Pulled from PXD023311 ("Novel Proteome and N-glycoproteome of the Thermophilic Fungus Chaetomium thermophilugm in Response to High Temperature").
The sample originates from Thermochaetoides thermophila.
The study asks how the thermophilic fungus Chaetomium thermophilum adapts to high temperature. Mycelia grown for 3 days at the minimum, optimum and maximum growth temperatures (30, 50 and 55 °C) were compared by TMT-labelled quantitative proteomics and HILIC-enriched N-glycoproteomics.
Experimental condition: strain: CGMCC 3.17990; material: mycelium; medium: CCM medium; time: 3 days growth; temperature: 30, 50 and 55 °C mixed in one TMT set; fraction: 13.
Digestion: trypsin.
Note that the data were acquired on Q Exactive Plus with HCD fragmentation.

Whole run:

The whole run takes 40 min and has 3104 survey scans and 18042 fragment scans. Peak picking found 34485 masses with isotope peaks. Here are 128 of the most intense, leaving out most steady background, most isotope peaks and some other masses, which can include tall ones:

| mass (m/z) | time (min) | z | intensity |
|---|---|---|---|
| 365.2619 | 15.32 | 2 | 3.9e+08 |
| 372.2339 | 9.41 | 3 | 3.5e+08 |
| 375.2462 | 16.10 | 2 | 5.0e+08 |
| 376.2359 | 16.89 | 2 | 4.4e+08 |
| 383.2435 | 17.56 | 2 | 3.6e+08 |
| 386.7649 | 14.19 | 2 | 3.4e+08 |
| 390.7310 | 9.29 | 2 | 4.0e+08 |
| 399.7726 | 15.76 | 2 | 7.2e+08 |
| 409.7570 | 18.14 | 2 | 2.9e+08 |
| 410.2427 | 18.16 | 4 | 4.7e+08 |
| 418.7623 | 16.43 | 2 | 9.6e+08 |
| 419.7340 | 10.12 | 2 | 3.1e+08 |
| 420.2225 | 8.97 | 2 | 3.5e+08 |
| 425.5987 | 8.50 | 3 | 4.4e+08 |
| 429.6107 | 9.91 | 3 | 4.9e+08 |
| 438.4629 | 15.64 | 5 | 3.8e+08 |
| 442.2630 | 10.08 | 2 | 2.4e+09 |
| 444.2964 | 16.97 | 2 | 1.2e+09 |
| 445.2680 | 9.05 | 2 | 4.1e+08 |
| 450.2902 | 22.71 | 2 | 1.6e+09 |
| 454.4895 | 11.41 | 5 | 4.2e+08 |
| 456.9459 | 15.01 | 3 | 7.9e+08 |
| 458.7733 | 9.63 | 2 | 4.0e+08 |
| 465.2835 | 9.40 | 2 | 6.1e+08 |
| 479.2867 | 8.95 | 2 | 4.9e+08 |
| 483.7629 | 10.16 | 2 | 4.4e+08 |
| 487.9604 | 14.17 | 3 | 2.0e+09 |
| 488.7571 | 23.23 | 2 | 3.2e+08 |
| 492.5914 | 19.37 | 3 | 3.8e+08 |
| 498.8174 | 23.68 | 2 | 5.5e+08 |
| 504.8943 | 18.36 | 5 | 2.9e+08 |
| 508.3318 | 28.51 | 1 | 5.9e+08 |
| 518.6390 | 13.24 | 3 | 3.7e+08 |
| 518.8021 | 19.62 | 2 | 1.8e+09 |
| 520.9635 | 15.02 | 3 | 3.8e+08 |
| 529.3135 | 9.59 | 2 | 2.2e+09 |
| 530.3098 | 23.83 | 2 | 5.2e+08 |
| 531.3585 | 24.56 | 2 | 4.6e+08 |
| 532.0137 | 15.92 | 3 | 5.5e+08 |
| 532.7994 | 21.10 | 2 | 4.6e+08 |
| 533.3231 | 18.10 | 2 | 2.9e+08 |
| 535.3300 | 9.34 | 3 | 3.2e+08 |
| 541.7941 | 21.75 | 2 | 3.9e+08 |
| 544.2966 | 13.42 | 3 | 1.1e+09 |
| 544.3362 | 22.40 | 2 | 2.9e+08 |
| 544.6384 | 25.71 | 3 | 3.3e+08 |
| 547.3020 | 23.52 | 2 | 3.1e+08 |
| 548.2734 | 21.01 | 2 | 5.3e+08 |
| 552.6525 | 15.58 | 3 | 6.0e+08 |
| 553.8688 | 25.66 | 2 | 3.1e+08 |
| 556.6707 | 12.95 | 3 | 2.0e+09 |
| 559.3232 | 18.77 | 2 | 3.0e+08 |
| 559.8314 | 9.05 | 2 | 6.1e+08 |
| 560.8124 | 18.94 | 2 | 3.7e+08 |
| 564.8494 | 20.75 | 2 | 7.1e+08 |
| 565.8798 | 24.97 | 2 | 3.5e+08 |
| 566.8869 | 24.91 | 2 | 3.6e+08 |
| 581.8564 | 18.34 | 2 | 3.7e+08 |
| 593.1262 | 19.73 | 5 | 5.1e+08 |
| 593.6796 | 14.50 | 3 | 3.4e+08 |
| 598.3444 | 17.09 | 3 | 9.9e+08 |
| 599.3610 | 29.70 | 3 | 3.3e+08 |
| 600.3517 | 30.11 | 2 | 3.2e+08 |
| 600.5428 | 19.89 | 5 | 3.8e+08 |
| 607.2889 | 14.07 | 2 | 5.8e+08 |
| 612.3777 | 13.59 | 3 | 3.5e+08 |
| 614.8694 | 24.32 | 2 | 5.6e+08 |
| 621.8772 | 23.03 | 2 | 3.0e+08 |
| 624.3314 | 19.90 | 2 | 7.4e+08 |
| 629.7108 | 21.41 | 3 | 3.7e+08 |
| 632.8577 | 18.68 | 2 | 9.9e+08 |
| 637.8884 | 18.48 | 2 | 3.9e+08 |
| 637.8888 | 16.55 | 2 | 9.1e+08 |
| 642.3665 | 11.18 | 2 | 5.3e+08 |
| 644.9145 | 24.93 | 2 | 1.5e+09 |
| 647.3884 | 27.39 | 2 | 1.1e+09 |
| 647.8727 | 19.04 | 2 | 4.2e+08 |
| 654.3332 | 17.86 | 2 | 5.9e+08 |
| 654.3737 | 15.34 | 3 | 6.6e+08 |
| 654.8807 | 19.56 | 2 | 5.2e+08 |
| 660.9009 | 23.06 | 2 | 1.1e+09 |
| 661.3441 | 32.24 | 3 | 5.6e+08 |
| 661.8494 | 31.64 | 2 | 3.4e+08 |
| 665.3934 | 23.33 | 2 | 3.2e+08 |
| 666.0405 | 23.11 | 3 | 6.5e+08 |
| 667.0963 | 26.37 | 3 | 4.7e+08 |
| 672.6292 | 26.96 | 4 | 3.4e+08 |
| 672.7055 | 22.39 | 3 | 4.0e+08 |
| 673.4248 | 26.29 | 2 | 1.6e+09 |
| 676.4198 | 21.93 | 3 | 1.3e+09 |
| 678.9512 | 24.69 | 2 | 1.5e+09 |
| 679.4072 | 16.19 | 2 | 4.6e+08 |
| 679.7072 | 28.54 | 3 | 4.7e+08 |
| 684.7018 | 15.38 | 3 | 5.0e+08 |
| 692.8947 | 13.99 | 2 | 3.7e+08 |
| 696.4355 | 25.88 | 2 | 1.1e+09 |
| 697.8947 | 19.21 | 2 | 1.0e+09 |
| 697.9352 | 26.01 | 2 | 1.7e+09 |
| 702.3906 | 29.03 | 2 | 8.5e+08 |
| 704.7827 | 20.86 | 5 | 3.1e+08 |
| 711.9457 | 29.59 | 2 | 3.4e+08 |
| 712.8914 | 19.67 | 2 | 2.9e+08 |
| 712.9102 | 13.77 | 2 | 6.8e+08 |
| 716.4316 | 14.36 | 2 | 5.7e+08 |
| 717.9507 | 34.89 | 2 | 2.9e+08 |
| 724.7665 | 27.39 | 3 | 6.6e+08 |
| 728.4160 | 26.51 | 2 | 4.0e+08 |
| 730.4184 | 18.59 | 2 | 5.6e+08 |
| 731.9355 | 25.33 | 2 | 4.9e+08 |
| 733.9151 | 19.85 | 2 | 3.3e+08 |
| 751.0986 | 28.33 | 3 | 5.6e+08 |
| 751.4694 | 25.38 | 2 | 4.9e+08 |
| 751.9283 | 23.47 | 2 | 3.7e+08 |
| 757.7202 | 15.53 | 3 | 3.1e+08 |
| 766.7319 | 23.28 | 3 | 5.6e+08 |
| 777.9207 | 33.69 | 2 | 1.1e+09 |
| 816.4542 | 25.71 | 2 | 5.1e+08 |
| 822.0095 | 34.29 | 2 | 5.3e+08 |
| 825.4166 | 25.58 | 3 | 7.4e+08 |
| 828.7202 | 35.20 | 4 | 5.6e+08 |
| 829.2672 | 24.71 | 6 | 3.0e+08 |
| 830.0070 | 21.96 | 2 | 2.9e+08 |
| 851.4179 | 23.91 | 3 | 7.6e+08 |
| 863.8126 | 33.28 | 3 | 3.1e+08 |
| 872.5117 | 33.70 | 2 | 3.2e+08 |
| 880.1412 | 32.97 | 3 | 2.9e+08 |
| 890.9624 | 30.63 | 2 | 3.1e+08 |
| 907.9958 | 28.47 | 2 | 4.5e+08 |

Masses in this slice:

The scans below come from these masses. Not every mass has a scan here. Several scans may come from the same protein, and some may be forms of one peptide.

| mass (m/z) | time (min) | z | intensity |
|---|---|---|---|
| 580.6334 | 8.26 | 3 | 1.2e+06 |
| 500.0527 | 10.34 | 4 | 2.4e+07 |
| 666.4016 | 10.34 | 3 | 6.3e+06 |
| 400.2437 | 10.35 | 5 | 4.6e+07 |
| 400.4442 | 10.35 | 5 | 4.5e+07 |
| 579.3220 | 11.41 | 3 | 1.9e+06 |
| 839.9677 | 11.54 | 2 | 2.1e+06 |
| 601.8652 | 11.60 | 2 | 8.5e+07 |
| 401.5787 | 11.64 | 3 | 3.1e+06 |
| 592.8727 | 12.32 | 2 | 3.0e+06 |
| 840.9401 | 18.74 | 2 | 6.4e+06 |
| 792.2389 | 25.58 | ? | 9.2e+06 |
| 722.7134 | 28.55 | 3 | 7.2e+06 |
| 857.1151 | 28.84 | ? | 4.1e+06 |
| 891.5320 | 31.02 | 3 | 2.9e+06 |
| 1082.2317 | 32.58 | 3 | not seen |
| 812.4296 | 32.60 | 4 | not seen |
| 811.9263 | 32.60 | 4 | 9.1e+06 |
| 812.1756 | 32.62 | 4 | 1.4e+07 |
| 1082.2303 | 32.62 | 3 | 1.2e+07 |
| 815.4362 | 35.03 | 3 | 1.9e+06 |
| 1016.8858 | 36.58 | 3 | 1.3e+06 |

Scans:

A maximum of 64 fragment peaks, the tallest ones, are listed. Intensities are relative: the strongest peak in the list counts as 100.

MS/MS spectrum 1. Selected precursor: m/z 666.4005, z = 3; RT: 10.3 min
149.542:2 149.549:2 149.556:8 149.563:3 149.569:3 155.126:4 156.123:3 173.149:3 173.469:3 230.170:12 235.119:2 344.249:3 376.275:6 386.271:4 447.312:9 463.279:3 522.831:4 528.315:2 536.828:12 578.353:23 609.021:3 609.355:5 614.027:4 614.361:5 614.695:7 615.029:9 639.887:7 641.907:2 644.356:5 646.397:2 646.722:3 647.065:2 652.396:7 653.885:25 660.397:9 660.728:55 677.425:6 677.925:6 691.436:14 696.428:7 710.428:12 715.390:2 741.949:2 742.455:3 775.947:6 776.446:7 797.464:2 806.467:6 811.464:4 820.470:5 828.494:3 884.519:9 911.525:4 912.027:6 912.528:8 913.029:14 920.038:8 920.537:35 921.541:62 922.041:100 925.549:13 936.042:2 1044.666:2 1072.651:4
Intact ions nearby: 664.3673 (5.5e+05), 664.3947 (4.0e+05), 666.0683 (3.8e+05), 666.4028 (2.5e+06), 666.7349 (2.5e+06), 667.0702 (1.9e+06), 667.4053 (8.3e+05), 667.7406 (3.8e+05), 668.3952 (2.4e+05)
Explained peaks: 230.170 whole tag; 376.275 y1; 386.271 b1; 447.312 y2; 463.279 y6(2+); 528.315 b5-NH3(2+); 536.828 b5(2+); 578.353 y3; 641.907 y7(2+); 644.356 b3; 653.885 b7(2+); 660.397 parent-H2O(3+); 660.728 parent-NH3(3+); 677.425 y8(2+); 677.925 y8(2+)+i; 691.436 y4; 710.428 b8(2+); 715.390 b4; 741.949 y9(2+); 742.455 y9(2+)+i; 775.947 b9(2+); 776.446 b9(2+)+i; 797.464 y10-H2O(2+); 806.467 y10(2+); 811.464 b10(2+); 828.494 y5; 925.549 y6; 1072.651 b5
Candidate: (tmt)-REEAK(tmt)PHIMAK(tmt) (confidence 99%)
From: 2-methylcitrate dehydratase-like protein (CTHT_0013170, G0S1D1, Chaetomium thermophilum)

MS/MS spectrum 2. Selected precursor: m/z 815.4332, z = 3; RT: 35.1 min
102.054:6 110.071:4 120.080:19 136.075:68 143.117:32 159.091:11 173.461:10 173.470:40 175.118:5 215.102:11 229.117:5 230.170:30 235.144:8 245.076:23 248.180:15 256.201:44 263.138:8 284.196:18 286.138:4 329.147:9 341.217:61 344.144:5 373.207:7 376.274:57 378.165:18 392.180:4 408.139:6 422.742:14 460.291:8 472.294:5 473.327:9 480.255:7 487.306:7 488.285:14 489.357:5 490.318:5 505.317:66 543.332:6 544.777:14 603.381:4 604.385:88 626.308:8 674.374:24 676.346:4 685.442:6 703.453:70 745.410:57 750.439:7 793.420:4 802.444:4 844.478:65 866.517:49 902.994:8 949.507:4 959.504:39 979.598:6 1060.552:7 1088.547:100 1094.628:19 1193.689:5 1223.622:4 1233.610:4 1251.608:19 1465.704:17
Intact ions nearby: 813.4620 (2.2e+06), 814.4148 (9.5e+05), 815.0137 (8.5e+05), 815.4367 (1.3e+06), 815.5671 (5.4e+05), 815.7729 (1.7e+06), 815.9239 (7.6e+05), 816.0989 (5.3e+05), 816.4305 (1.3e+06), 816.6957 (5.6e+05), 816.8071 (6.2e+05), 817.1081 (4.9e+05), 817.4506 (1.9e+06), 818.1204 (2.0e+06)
Explained peaks: 102.054 immonium E; 136.075 immonium Y; 215.102 VD internal; 229.117 DL internal; 230.170 whole tag; 235.144 YV-CO internal; 245.076 DE internal; 263.138 YV internal; 286.138 AVD internal; 344.144 VDE internal; 376.274 y1; 378.165 YVD internal; 392.180 EYV internal; 408.139 DEY internal; 472.294 b2; 487.306 y2-H2O; 505.317 y2; 543.332 b3; 604.385 y3; 674.374 b4; 685.442 y4-H2O; 703.453 y4; 745.410 b5; 844.478 b6; 866.517 y5; 959.504 b7; 979.598 y6; 1060.552 a8; 1088.547 b8; 1094.628 y7; 1193.689 y8; 1223.622 a9; 1233.610 b9-H2O; 1251.608 b9; 1465.704 b11
Candidate: (tmt)-LEAMAVDEYVDLYVVEK(tmt) (confidence 90%)
From: 2-methylcitrate dehydratase-like protein (CTHT_0013170, G0S1D1, Chaetomium thermophilum)

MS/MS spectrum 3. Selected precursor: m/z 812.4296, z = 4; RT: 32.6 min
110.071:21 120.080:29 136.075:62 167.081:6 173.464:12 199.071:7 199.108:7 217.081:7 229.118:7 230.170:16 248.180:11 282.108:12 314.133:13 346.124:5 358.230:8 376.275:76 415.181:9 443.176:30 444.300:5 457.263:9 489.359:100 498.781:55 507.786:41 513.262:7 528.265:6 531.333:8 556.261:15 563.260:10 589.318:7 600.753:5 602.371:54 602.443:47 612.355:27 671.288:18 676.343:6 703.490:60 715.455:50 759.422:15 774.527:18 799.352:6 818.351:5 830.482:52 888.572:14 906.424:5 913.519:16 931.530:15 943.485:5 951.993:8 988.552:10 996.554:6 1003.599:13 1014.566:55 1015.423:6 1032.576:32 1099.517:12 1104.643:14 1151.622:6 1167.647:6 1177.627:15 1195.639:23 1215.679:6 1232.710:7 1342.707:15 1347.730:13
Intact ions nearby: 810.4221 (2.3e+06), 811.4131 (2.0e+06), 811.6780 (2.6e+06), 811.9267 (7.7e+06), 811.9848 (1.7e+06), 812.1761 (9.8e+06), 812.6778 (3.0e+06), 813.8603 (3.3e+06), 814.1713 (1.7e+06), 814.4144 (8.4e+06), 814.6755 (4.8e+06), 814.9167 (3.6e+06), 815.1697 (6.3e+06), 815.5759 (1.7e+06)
Explained peaks: 120.080 immonium F; 136.075 immonium Y; 199.071 DT-H2O internal; 199.108 PT internal; 217.081 DT internal; 229.118 ID internal; 230.170 whole tag; 314.133 PTD internal; 346.124 TDE internal; 376.275 y1; 443.176 PTDE internal; 444.300 b2; 489.359 y2; 531.333 b3; 556.261 PTDEI internal; 602.371 b4; 602.443 y3; 671.288 PTDEID internal; 703.490 y4; 715.455 b5; 774.527 y5; 830.482 b6; 888.572 y6; 913.519 b7-H2O; 931.530 b7; 943.485 y15-NH3(2+); 951.993 y15(2+); 1003.599 y7; 1014.566 b8-H2O; 1032.576 b8; 1104.643 y8; 1167.647 a9; 1177.627 b9-H2O; 1195.639 b9; 1215.679 y9-NH3; 1232.710 y9; 1342.707 b10; 1347.730 y10
Candidate: (tmt)-LTSAIDTTYFPTDEIDQTDNATLLK(tmt) picked at isotope +2 (confidence 99%)
From: non-specific serine/threonine protein kinase (CTHT_0034970, G0S6N1, Chaetomium thermophilum)

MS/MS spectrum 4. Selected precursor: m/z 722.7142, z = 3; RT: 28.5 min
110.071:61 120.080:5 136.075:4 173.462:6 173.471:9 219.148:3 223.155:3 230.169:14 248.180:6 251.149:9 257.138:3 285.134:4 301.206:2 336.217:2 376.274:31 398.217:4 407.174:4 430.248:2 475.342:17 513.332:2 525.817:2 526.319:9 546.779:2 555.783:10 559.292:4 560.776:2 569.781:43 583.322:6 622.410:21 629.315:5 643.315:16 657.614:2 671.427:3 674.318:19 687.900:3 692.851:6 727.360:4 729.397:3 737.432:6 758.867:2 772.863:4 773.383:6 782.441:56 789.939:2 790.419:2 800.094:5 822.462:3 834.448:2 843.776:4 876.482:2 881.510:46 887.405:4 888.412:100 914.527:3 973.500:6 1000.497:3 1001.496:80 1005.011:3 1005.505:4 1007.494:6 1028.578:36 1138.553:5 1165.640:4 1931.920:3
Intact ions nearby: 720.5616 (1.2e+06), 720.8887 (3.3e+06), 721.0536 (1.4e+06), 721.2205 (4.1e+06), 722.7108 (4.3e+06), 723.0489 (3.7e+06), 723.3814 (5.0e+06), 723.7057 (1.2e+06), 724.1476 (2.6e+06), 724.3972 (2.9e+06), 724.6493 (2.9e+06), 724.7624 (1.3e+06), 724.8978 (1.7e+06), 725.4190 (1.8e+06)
Explained peaks: 110.071 immonium H; 120.080 immonium F; 223.155 LH-CO internal; 230.169 whole tag; 251.149 LH internal; 257.138 HF-CO internal; 285.134 HF internal; 301.206 b1; 376.274 y1; 398.217 LHF internal; 407.174 FVC(cam) internal; 430.248 b2; 475.342 y2; 559.292 b3; 560.776 b8-H2O(2+); 569.781 b8(2+); 583.322 y7(2+); 622.410 y3; 643.315 b9(2+); 674.318 b4; 692.851 b10(2+); 772.863 b11(2+); 773.383 b5; 782.441 y4; 881.510 y5; 888.412 b6; 973.500 a7; 1001.496 b7; 1028.578 y6; 1138.553 b8; 1165.640 y7
Candidate: (tmt)-AEEDVDLHFVC(cam)FVK(tmt) (confidence 99%)
From: Ubiquitin carboxyl-terminal hydrolase (CTHT_0032880, G0S5G5, Chaetomium thermophilum)

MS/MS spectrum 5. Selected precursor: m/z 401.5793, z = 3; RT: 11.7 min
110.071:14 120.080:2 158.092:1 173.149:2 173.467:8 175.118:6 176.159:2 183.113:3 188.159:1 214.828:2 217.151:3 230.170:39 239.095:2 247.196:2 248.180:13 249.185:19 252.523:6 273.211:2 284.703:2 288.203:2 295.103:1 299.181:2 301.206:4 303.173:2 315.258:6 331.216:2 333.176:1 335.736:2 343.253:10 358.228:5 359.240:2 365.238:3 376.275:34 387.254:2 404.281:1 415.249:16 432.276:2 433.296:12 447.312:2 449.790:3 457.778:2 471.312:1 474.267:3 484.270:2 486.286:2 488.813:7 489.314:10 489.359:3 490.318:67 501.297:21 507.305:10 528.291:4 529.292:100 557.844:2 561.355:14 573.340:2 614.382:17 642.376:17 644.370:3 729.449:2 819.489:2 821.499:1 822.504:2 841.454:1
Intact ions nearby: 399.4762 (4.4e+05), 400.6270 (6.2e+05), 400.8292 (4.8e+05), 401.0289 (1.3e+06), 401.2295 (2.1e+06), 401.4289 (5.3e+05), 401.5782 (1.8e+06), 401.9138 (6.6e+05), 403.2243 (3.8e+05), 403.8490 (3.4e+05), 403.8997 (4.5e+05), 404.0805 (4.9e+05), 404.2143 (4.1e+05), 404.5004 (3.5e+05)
Explained peaks: 217.151 y2(2+); 230.170 whole tag; 273.211 a1; 301.206 b1; 358.228 b2; 376.275 y1; 387.254 a3; 415.249 b3; 433.296 y2; 490.318 y3; 501.297 a4; 529.292 b4; 561.355 y4; 614.382 a5; 642.376 b5
Candidate: (tmt)-AGGNLAGGK(tmt) (confidence 99%)
From: 2-methylcitrate dehydratase-like protein (CTHT_0013170, G0S1D1, Chaetomium thermophilum)

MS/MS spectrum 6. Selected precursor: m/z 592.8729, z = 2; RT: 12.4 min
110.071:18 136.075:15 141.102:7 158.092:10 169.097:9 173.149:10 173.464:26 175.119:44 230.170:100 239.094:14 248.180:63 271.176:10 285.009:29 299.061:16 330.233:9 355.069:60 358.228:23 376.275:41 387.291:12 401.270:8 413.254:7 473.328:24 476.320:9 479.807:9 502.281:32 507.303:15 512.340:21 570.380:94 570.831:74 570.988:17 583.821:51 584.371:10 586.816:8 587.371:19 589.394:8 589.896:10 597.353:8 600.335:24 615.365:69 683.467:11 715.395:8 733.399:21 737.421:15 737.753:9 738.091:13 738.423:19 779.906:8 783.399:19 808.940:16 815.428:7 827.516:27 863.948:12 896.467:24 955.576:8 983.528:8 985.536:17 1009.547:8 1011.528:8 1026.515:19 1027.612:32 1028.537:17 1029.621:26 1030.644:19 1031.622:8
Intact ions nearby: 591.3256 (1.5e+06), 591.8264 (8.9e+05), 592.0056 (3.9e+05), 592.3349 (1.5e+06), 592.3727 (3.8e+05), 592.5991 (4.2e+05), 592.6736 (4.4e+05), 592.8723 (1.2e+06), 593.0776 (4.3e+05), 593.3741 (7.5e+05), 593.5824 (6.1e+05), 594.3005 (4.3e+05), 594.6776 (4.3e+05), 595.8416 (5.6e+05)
Explained peaks: 230.170 whole tag; 330.233 a1; 358.228 b1; 376.275 y1; 473.328 y2; 502.281 b3; 570.380 y3; 587.371 a4; 597.353 b4-H2O; 615.365 b4; 683.467 y4; 827.516 y6
Candidate: (tmt)-QGSLPPK(tmt) (confidence 99%)
From: Glc8 protein (CTHT_0050510, G0SD23, Chaetomium thermophilum)

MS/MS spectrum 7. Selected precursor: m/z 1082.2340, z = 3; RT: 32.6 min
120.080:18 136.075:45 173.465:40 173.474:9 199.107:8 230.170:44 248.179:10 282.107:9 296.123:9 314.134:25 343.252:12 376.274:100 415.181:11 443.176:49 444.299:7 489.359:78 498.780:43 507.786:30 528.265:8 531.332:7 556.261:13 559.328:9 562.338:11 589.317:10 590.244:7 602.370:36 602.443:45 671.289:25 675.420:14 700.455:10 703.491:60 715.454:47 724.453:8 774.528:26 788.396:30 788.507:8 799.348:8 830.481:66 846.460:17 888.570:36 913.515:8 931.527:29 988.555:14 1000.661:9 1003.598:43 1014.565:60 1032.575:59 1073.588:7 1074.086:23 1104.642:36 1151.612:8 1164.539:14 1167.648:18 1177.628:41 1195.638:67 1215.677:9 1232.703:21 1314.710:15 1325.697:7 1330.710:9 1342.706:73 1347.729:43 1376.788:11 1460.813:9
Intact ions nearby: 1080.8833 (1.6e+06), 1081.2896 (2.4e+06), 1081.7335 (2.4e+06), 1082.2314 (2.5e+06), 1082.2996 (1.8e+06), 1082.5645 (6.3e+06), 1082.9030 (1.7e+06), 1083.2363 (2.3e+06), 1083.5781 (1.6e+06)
Explained peaks: 120.080 immonium F; 136.075 immonium Y; 199.107 PT internal; 230.170 whole tag; 296.123 PTD-H2O internal; 314.134 PTD internal; 343.252 b1; 376.274 y1; 443.176 PTDE internal; 444.299 b2; 489.359 y2; 531.332 b3; 556.261 PTDEI internal; 602.370 b4; 602.443 y3; 671.289 PTDEID internal; 703.491 y4; 715.454 b5; 774.528 y5; 830.481 b6; 888.570 y6; 913.515 b7-H2O; 931.527 b7; 1003.598 y7; 1014.565 b8-H2O; 1032.575 b8; 1104.642 y8; 1167.648 a9; 1177.628 b9-H2O; 1195.638 b9; 1215.677 y9-NH3; 1232.703 y9; 1314.710 a10; 1330.710 y10-NH3; 1342.706 b10; 1347.729 y10; 1460.813 y11
Candidate: (tmt)-LTSAIDTTYFPTDEIDQTDNATLLK(tmt) (confidence 99%)
From: non-specific serine/threonine protein kinase (CTHT_0034970, G0S6N1, Chaetomium thermophilum)

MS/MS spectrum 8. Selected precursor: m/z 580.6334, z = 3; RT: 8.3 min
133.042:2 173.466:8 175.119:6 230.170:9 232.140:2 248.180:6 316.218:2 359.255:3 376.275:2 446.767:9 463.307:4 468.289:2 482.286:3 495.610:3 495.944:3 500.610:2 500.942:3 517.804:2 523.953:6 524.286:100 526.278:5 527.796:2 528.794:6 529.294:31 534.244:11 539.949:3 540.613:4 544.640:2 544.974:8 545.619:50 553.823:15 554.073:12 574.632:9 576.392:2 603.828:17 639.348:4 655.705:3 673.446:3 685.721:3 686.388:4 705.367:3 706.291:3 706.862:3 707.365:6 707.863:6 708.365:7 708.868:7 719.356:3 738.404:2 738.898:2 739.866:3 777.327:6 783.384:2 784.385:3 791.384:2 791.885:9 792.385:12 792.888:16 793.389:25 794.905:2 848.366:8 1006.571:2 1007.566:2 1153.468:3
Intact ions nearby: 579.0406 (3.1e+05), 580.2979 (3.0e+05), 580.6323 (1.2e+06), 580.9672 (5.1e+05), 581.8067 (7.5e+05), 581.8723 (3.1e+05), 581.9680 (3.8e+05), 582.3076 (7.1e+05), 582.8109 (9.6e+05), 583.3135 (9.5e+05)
Explained peaks: 133.042 immonium C(cam); 175.119 y1; 230.170 whole tag; 446.767 b3(2+); 482.286 b4(2+); 517.804 b5(2+); 534.244 y4; 574.632 parent-H2O(3+); 603.828 b7(2+); 639.348 b8(2+); 706.291 y6; 719.356 b9(2+); 777.327 y7; 783.384 b10(2+); 848.366 y8; 1153.468 y10
Candidate: (tmt)-K(tmt)SW(diox)AAGDAC(cam)QR (confidence 90%)
From: 2-methylcitrate dehydratase-like protein (CTHT_0013170, G0S1D1, Chaetomium thermophilum)

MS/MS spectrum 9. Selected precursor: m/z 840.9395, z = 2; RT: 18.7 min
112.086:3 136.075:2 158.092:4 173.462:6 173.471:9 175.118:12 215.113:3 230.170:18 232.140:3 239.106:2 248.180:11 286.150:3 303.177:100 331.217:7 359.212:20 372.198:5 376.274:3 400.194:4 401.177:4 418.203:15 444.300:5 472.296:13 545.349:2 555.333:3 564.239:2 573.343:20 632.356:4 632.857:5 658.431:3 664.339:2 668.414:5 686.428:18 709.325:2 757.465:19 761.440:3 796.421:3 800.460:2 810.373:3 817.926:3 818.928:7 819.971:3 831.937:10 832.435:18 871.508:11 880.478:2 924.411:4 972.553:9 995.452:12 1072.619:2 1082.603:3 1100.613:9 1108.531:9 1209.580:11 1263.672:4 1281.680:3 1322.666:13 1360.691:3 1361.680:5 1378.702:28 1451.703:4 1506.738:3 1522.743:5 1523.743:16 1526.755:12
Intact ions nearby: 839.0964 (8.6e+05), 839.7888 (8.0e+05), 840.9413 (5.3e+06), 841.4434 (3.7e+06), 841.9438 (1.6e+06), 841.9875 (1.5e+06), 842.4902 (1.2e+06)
Explained peaks: 112.086 immonium R-NH3; 136.075 immonium Y; 158.092 y1-NH3; 175.118 y1; 215.113 y2-NH3; 230.170 whole tag; 232.140 y2; 286.150 y3-NH3; 303.177 y3; 331.217 a1; 359.212 b1; 400.194 y4-H2O; 401.177 y4-NH3; 418.203 y4; 444.300 a2; 472.296 b2; 545.349 a3; 555.333 b3-H2O; 564.239 y5-NH3; 573.343 b3; 658.431 a4; 668.414 b4-H2O; 686.428 b4; 709.325 y6; 757.465 b5; 810.373 y7; 831.937 parent-H2O(2+); 832.435 parent-H2O(2+)+i; 871.508 b6; 924.411 y8; 972.553 b7; 995.452 y9; 1072.619 a8; 1082.603 b8-H2O; 1100.613 b8; 1108.531 y10; 1209.580 y11; 1263.672 b9; 1322.666 y12; 1360.691 b10-H2O; 1361.680 b10-NH3; 1378.702 b10
Candidate: (tmt)-ELTIANTQYN(deam)AGR (confidence 99%)
From: Glc8 protein (CTHT_0050510, G0SD23, Chaetomium thermophilum)

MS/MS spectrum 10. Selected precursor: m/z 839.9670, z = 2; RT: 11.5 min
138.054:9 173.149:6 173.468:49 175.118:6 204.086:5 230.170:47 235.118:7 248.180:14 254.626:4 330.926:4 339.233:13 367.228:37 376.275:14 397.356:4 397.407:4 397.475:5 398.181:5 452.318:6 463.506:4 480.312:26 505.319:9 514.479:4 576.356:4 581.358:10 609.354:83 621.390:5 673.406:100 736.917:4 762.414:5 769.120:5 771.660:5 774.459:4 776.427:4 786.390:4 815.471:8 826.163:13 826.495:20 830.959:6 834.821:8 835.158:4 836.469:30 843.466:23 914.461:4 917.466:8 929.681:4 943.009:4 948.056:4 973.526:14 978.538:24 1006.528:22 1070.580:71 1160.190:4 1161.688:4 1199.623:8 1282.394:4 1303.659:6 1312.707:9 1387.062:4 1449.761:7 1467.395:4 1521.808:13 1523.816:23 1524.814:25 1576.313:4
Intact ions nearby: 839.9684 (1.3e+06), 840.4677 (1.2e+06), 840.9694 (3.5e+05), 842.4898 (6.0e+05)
Explained peaks: 230.170 whole tag; 235.118 PH internal; 339.233 a1; 367.228 b1; 376.275 y1; 398.181 PHY internal; 452.318 a2; 480.312 b2; 505.319 y2; 576.356 y3; 581.358 a3; 609.354 b3; 673.406 y4; 815.471 a5; 830.959 parent-H2O(2+); 836.469 y5; 843.466 b5; 973.526 y6; 978.538 a6; 1006.528 b6; 1070.580 y7; 1199.623 y8; 1303.659 b9; 1312.707 y9
Candidate: (tmt)-HLEPHYPAEK(tmt) (confidence 99%)
From: 2-methylcitrate dehydratase-like protein (CTHT_0013170, G0S1D1, Chaetomium thermophilum)

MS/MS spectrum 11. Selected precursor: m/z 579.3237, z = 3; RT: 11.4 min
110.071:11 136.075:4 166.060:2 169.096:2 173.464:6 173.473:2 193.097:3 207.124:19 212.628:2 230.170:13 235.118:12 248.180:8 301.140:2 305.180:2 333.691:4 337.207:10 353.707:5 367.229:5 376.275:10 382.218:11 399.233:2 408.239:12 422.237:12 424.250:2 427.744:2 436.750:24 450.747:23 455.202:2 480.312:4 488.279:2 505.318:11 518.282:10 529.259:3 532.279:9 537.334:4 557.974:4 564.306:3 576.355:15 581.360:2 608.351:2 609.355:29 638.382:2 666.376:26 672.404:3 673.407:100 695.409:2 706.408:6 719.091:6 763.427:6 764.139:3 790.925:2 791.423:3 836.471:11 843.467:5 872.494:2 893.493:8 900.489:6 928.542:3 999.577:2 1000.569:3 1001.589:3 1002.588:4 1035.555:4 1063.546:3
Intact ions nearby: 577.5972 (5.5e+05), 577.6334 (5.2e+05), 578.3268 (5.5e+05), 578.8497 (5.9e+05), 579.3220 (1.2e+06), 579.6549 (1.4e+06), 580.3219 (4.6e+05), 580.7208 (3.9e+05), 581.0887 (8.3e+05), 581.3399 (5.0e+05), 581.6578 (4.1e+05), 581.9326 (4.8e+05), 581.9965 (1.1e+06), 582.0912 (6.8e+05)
Against scan 10, this peptide measures about 57.03 Da heavier. Recurring here: that scan's b1, b2, b3, y1, y2, y3, y4 and y5. Shifted by that mass: scan 10's b5 to 900.489, b6 to 1063.546.
Explained peaks: 110.071 immonium H; 136.075 immonium Y; 169.096 PA internal; 230.170 whole tag; 305.180 b3(2+); 337.207 y4(2+); 353.707 b4(2+); 367.229 b1; 376.275 y1; 450.747 b5(2+); 455.202 PH(cam)Y internal; 480.312 b2; 505.318 y2; 532.279 b6(2+); 564.306 y7(2+); 576.355 y3; 581.360 a3; 609.355 b3; 673.407 y4; 706.408 b4; 836.471 y5; 872.494 a5; 900.489 b5; 1035.555 a6; 1063.546 b6
Candidate: (tmt)-HLEPH(cam)YPAEK(tmt) (confidence 65%); or (tmt)-H(cam)LEPHYPAEK(tmt) (confidence 5%); or something unlisted (confidence 30%)
From: 2-methylcitrate dehydratase-like protein (CTHT_0013170, G0S1D1, Chaetomium thermophilum), if the peptide is right

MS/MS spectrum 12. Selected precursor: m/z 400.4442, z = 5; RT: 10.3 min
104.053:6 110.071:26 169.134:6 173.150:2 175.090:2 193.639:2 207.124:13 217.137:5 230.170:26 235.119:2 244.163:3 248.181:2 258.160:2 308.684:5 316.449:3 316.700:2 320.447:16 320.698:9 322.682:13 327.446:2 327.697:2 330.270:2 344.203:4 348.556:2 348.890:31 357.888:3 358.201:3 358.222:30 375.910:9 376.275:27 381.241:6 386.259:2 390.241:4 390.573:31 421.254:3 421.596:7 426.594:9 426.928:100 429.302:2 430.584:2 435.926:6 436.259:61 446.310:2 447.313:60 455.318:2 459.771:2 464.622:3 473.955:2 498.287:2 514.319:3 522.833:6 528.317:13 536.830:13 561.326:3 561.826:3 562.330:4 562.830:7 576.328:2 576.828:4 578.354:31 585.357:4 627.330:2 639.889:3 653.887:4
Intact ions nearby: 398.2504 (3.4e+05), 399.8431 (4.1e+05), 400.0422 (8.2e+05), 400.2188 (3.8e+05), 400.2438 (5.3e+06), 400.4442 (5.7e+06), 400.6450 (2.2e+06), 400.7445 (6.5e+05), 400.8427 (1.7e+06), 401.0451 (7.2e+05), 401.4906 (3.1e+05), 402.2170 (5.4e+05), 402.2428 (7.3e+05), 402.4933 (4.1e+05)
Explained peaks: 104.053 immonium M; 110.071 immonium H; 193.639 b1(2+); 207.124 PH-CO internal; 230.170 whole tag; 235.119 PH internal; 258.160 b2(2+); 322.682 b3(2+); 358.201 b4(2+); 358.222 b5(3+); 376.275 y1; 390.573 b6(3+); 429.302 y2-H2O; 436.259 b7(3+); 447.313 y2; 455.318 K(tmt)P internal; 473.955 b8(3+); 498.287 b2-NH3; 528.317 b5-NH3(2+); 536.830 b5(2+); 561.326 y3-NH3; 562.330 y3-NH3+i; 578.354 y3; 585.357 b6(2+); 627.330 b3-NH3; 653.887 b7(2+)
Candidate: (tmt)-REEAK(tmt)PHIMAK(tmt) picked at isotope +1 (confidence 99%)
From: 2-methylcitrate dehydratase-like protein (CTHT_0013170, G0S1D1, Chaetomium thermophilum)

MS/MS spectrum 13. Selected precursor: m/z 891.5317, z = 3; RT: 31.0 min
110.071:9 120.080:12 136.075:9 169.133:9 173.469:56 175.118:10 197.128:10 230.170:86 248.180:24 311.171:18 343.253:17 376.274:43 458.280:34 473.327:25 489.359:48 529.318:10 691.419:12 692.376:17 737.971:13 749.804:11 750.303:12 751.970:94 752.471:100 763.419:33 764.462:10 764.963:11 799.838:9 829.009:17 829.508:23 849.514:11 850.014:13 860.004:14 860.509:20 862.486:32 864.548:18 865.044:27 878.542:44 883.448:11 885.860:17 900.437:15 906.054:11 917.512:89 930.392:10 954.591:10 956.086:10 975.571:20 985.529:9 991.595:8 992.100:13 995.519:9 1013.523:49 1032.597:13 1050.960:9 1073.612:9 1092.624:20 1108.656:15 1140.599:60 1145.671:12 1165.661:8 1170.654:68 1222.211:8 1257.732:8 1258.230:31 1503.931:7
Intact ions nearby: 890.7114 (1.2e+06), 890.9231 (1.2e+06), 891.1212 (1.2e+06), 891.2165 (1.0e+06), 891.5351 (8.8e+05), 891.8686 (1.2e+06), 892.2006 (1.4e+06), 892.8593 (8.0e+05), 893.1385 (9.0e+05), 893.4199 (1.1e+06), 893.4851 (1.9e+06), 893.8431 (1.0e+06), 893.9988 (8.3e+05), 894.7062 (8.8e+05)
Explained peaks: 136.075 immonium Y; 169.133 VP-CO internal; 197.128 VP internal; 230.170 whole tag; 343.253 b1; 376.274 y1; 458.280 b2; 489.359 y2; 529.318 b3; 691.419 y4; 692.376 b4; 751.970 b10(2+); 752.471 b10(2+)+i; 763.419 b5; 764.462 y10(2+); 764.963 y10(2+)+i; 829.009 b12(2+); 829.508 b12(2+)+i; 849.514 y12(2+); 850.014 y12(2+)+i; 862.486 b6; 878.542 b13(2+); 885.860 parent-NH3(3+); 906.054 y13(2+); 917.512 y6; 975.571 b7; 991.595 b15(2+); 992.100 b15(2+)+i; 1032.597 b8; 1073.612 y8; 1092.624 b17(2+); 1145.671 b9; 1165.661 y18(2+); 1170.654 y9
Candidate: (tmt)-LDAYAVLGLK(tmt)PGVPESDIK(tmt) (confidence 99%)
From: J domain-containing protein (CTHT_0033470, G0S5S7, Chaetomium thermophilum)

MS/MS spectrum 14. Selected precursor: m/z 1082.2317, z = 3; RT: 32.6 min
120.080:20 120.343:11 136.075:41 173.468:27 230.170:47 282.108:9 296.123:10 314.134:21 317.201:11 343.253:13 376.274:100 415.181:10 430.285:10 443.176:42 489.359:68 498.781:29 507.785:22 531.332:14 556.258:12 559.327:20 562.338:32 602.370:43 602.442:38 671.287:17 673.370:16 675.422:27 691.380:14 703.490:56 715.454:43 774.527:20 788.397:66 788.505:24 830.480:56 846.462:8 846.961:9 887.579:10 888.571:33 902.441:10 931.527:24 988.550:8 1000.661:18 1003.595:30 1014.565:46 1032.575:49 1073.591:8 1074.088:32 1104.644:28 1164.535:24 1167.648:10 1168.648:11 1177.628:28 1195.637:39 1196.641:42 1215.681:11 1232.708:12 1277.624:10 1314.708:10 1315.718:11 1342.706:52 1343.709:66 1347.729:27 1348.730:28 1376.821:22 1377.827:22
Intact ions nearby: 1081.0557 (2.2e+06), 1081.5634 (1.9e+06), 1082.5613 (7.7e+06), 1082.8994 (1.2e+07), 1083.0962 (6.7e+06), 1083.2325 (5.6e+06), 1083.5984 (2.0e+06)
Same precursor as scan 7 and at about the same time. The peaks in common include scan 7's y3, y4, y5, y6, y7, y8, y9 and y10.
Explained peaks: 120.080 immonium F; 136.075 immonium Y; 230.170 whole tag; 296.123 PTD-H2O internal; 314.134 PTD internal; 343.253 b1; 376.274 y1; 443.176 PTDE internal; 489.359 y2; 531.332 b3; 556.258 PTDEI internal; 602.370 b4; 602.442 y3; 671.287 PTDEID internal; 703.490 y4; 715.454 b5; 774.527 y5; 830.480 b6; 888.571 y6; 931.527 b7; 1003.595 y7; 1014.565 b8-H2O; 1032.575 b8; 1104.644 y8; 1167.648 a9; 1168.648 a9+i; 1177.628 b9-H2O; 1195.637 b9; 1196.641 b9+i; 1215.681 y9-NH3; 1232.708 y9; 1314.708 a10; 1315.718 a10+i; 1342.706 b10; 1343.709 b10+i; 1347.729 y10; 1348.730 y10+i
Candidate: (tmt)-LTSAIDTTYFPTDEIDQTDNATLLK(tmt) (confidence 99%)
From: non-specific serine/threonine protein kinase (CTHT_0034970, G0S6N1, Chaetomium thermophilum)

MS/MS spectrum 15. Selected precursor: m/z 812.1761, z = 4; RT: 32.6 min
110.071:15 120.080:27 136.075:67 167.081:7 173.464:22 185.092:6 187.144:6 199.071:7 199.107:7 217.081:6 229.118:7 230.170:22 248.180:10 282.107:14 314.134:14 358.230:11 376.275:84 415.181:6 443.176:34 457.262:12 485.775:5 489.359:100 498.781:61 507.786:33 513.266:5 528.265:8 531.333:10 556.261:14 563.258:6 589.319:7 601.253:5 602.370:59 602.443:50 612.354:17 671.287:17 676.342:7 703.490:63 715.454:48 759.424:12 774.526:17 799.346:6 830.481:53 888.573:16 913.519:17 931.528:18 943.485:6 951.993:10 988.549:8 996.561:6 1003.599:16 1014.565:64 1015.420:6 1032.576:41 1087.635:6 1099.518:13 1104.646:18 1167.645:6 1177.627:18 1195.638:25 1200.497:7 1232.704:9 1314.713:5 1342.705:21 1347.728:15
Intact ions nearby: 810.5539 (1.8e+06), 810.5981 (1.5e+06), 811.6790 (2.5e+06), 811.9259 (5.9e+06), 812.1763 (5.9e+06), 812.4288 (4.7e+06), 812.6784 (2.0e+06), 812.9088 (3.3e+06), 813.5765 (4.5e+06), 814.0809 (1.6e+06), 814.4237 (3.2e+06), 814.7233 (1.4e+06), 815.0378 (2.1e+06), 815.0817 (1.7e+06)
Explained peaks: 120.080 immonium F; 136.075 immonium Y; 199.071 DT-H2O internal; 199.107 PT internal; 217.081 DT internal; 229.118 ID internal; 230.170 whole tag; 314.134 PTD internal; 376.275 y1; 443.176 PTDE internal; 489.359 y2; 531.333 b3; 556.261 PTDEI internal; 602.370 b4; 602.443 y3; 671.287 PTDEID internal; 703.490 y4; 715.454 b5; 774.526 y5; 830.481 b6; 888.573 y6; 913.519 b7-H2O; 931.528 b7; 943.485 y15-NH3(2+); 951.993 y15(2+); 1003.599 y7; 1014.565 b8-H2O; 1032.576 b8; 1104.646 y8; 1167.645 a9; 1177.627 b9-H2O; 1195.638 b9; 1232.704 y9; 1314.713 a10; 1342.705 b10; 1347.728 y10
Candidate: (tmt)-LTSAIDTTYFPTDEIDQTDNATLLK(tmt) picked at isotope +1 (confidence 99%)
From: non-specific serine/threonine protein kinase (CTHT_0034970, G0S6N1, Chaetomium thermophilum)

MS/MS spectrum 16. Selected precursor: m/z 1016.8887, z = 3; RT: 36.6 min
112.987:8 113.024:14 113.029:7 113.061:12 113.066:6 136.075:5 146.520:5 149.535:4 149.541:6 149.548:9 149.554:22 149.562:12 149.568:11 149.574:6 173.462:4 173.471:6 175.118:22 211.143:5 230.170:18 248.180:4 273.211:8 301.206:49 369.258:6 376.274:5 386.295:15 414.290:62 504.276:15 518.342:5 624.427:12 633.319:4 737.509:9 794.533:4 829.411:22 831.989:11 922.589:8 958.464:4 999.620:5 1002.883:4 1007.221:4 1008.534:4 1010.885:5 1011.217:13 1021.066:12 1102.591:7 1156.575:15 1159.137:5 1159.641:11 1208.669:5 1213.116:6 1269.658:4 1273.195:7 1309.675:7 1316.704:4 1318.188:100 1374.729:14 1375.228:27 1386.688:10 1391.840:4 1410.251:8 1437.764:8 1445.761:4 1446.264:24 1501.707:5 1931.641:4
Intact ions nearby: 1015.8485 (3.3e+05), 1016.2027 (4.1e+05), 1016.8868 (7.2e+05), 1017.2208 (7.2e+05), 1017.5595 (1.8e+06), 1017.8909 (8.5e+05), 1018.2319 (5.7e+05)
Explained peaks: 136.075 immonium Y; 175.118 y1; 211.143 IP internal; 230.170 whole tag; 273.211 a1; 301.206 b1; 386.295 a2; 414.290 b2; 504.276 y4; 624.427 b4; 633.319 y5; 737.509 b5; 794.533 b6; 829.411 y13(2+); 831.989 b14(2+); 922.589 b7; 1008.534 y8; 1010.885 parent-H2O(3+); 1011.217 parent-NH3(3+); 1021.066 b17(2+); 1102.591 b18(2+); 1156.575 y20(2+); 1159.137 b19(2+); 1159.641 b19(2+)+i; 1208.669 b20(2+); 1213.116 y21(2+); 1269.658 y22(2+); 1273.195 b21(2+); 1309.675 y23-NH3(2+); 1316.704 b22(2+); 1318.188 y23(2+); 1374.729 y24(2+); 1375.228 y24(2+)+i; 1386.688 y11; 1391.840 b12; 1437.764 b24(2+); 1501.707 y12
Candidate: (tmt)-AIPLIGQLVAADRDSYQYLVESIER (confidence 99%)
From: 2-methoxy-6-polyprenyl-1,4-benzoquinol methylase, mitochondrial (COQ5, G0S8V1, Chaetomium thermophilum)

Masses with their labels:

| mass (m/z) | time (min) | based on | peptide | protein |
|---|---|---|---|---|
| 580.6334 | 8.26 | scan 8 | (tmt)-K(tmt)SW(diox)AAGDAC(cam)QR | 2-methylcitrate dehydratase-like protein (G0S1D1) |
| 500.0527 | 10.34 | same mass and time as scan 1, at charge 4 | (tmt)-REEAK(tmt)PHIMAK(tmt) | 2-methylcitrate dehydratase-like protein (G0S1D1) |
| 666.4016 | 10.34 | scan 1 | (tmt)-REEAK(tmt)PHIMAK(tmt) | 2-methylcitrate dehydratase-like protein (G0S1D1) |
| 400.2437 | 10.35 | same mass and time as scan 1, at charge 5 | (tmt)-REEAK(tmt)PHIMAK(tmt) | 2-methylcitrate dehydratase-like protein (G0S1D1) |
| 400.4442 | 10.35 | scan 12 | (tmt)-REEAK(tmt)PHIMAK(tmt) picked at isotope +1 | 2-methylcitrate dehydratase-like protein (G0S1D1) |
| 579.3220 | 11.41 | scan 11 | (tmt)-HLEPH(cam)YPAEK(tmt) (uncertain) | 2-methylcitrate dehydratase-like protein (G0S1D1), if the peptide is right |
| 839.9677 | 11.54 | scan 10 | (tmt)-HLEPHYPAEK(tmt) | 2-methylcitrate dehydratase-like protein (G0S1D1) |
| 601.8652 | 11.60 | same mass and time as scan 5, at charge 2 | (tmt)-AGGNLAGGK(tmt) | 2-methylcitrate dehydratase-like protein (G0S1D1) |
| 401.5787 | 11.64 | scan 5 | (tmt)-AGGNLAGGK(tmt) | 2-methylcitrate dehydratase-like protein (G0S1D1) |
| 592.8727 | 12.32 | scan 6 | (tmt)-QGSLPPK(tmt) | Glc8 protein (G0SD23) |
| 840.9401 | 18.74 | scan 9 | (tmt)-ELTIANTQYN(deam)AGR | Glc8 protein (G0SD23) |
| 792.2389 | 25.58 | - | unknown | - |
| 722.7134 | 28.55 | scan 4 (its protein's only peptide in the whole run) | (tmt)-AEEDVDLHFVC(cam)FVK(tmt) | Ubiquitin carboxyl-terminal hydrolase (G0S5G5) (rests on one peptide) |
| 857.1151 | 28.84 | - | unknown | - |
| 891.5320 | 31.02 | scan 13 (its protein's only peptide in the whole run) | (tmt)-LDAYAVLGLK(tmt)PGVPESDIK(tmt) | J domain-containing protein (G0S5S7) (rests on one peptide) |
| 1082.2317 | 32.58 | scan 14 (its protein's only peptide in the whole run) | (tmt)-LTSAIDTTYFPTDEIDQTDNATLLK(tmt) | non-specific serine/threonine protein kinase (G0S6N1) (rests on one peptide) |
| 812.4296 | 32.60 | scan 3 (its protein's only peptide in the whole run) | (tmt)-LTSAIDTTYFPTDEIDQTDNATLLK(tmt) picked at isotope +2 | non-specific serine/threonine protein kinase (G0S6N1) (rests on one peptide) |
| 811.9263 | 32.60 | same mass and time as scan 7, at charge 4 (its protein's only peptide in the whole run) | (tmt)-LTSAIDTTYFPTDEIDQTDNATLLK(tmt) | non-specific serine/threonine protein kinase (G0S6N1) (rests on one peptide) |
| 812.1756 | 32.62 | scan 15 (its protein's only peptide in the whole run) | (tmt)-LTSAIDTTYFPTDEIDQTDNATLLK(tmt) picked at isotope +1 | non-specific serine/threonine protein kinase (G0S6N1) (rests on one peptide) |
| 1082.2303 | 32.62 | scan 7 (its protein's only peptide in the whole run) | (tmt)-LTSAIDTTYFPTDEIDQTDNATLLK(tmt) | non-specific serine/threonine protein kinase (G0S6N1) (rests on one peptide) |
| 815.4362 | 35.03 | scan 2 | (tmt)-LEAMAVDEYVDLYVVEK(tmt) | 2-methylcitrate dehydratase-like protein (G0S1D1) |
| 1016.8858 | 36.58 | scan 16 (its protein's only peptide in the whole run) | (tmt)-AIPLIGQLVAADRDSYQYLVESIER | COQ5 (rests on one peptide) |

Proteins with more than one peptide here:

- Scans 1, 2, 5, 8, 10 and 12: 5 peptides of 2-methylcitrate dehydratase-like protein (CTHT_0013170, G0S1D1, Chaetomium thermophilum). These scans cover residues 202-210, 294-304, 508-518, 522-531 and 545-561 of its 566 residues. Scan 11 may belong here too.
- Scans 6 and 9: 2 peptides of Glc8 protein (CTHT_0050510, G0SD23, Chaetomium thermophilum). These scans cover residues 53-65 and 81-87 of its 279 residues.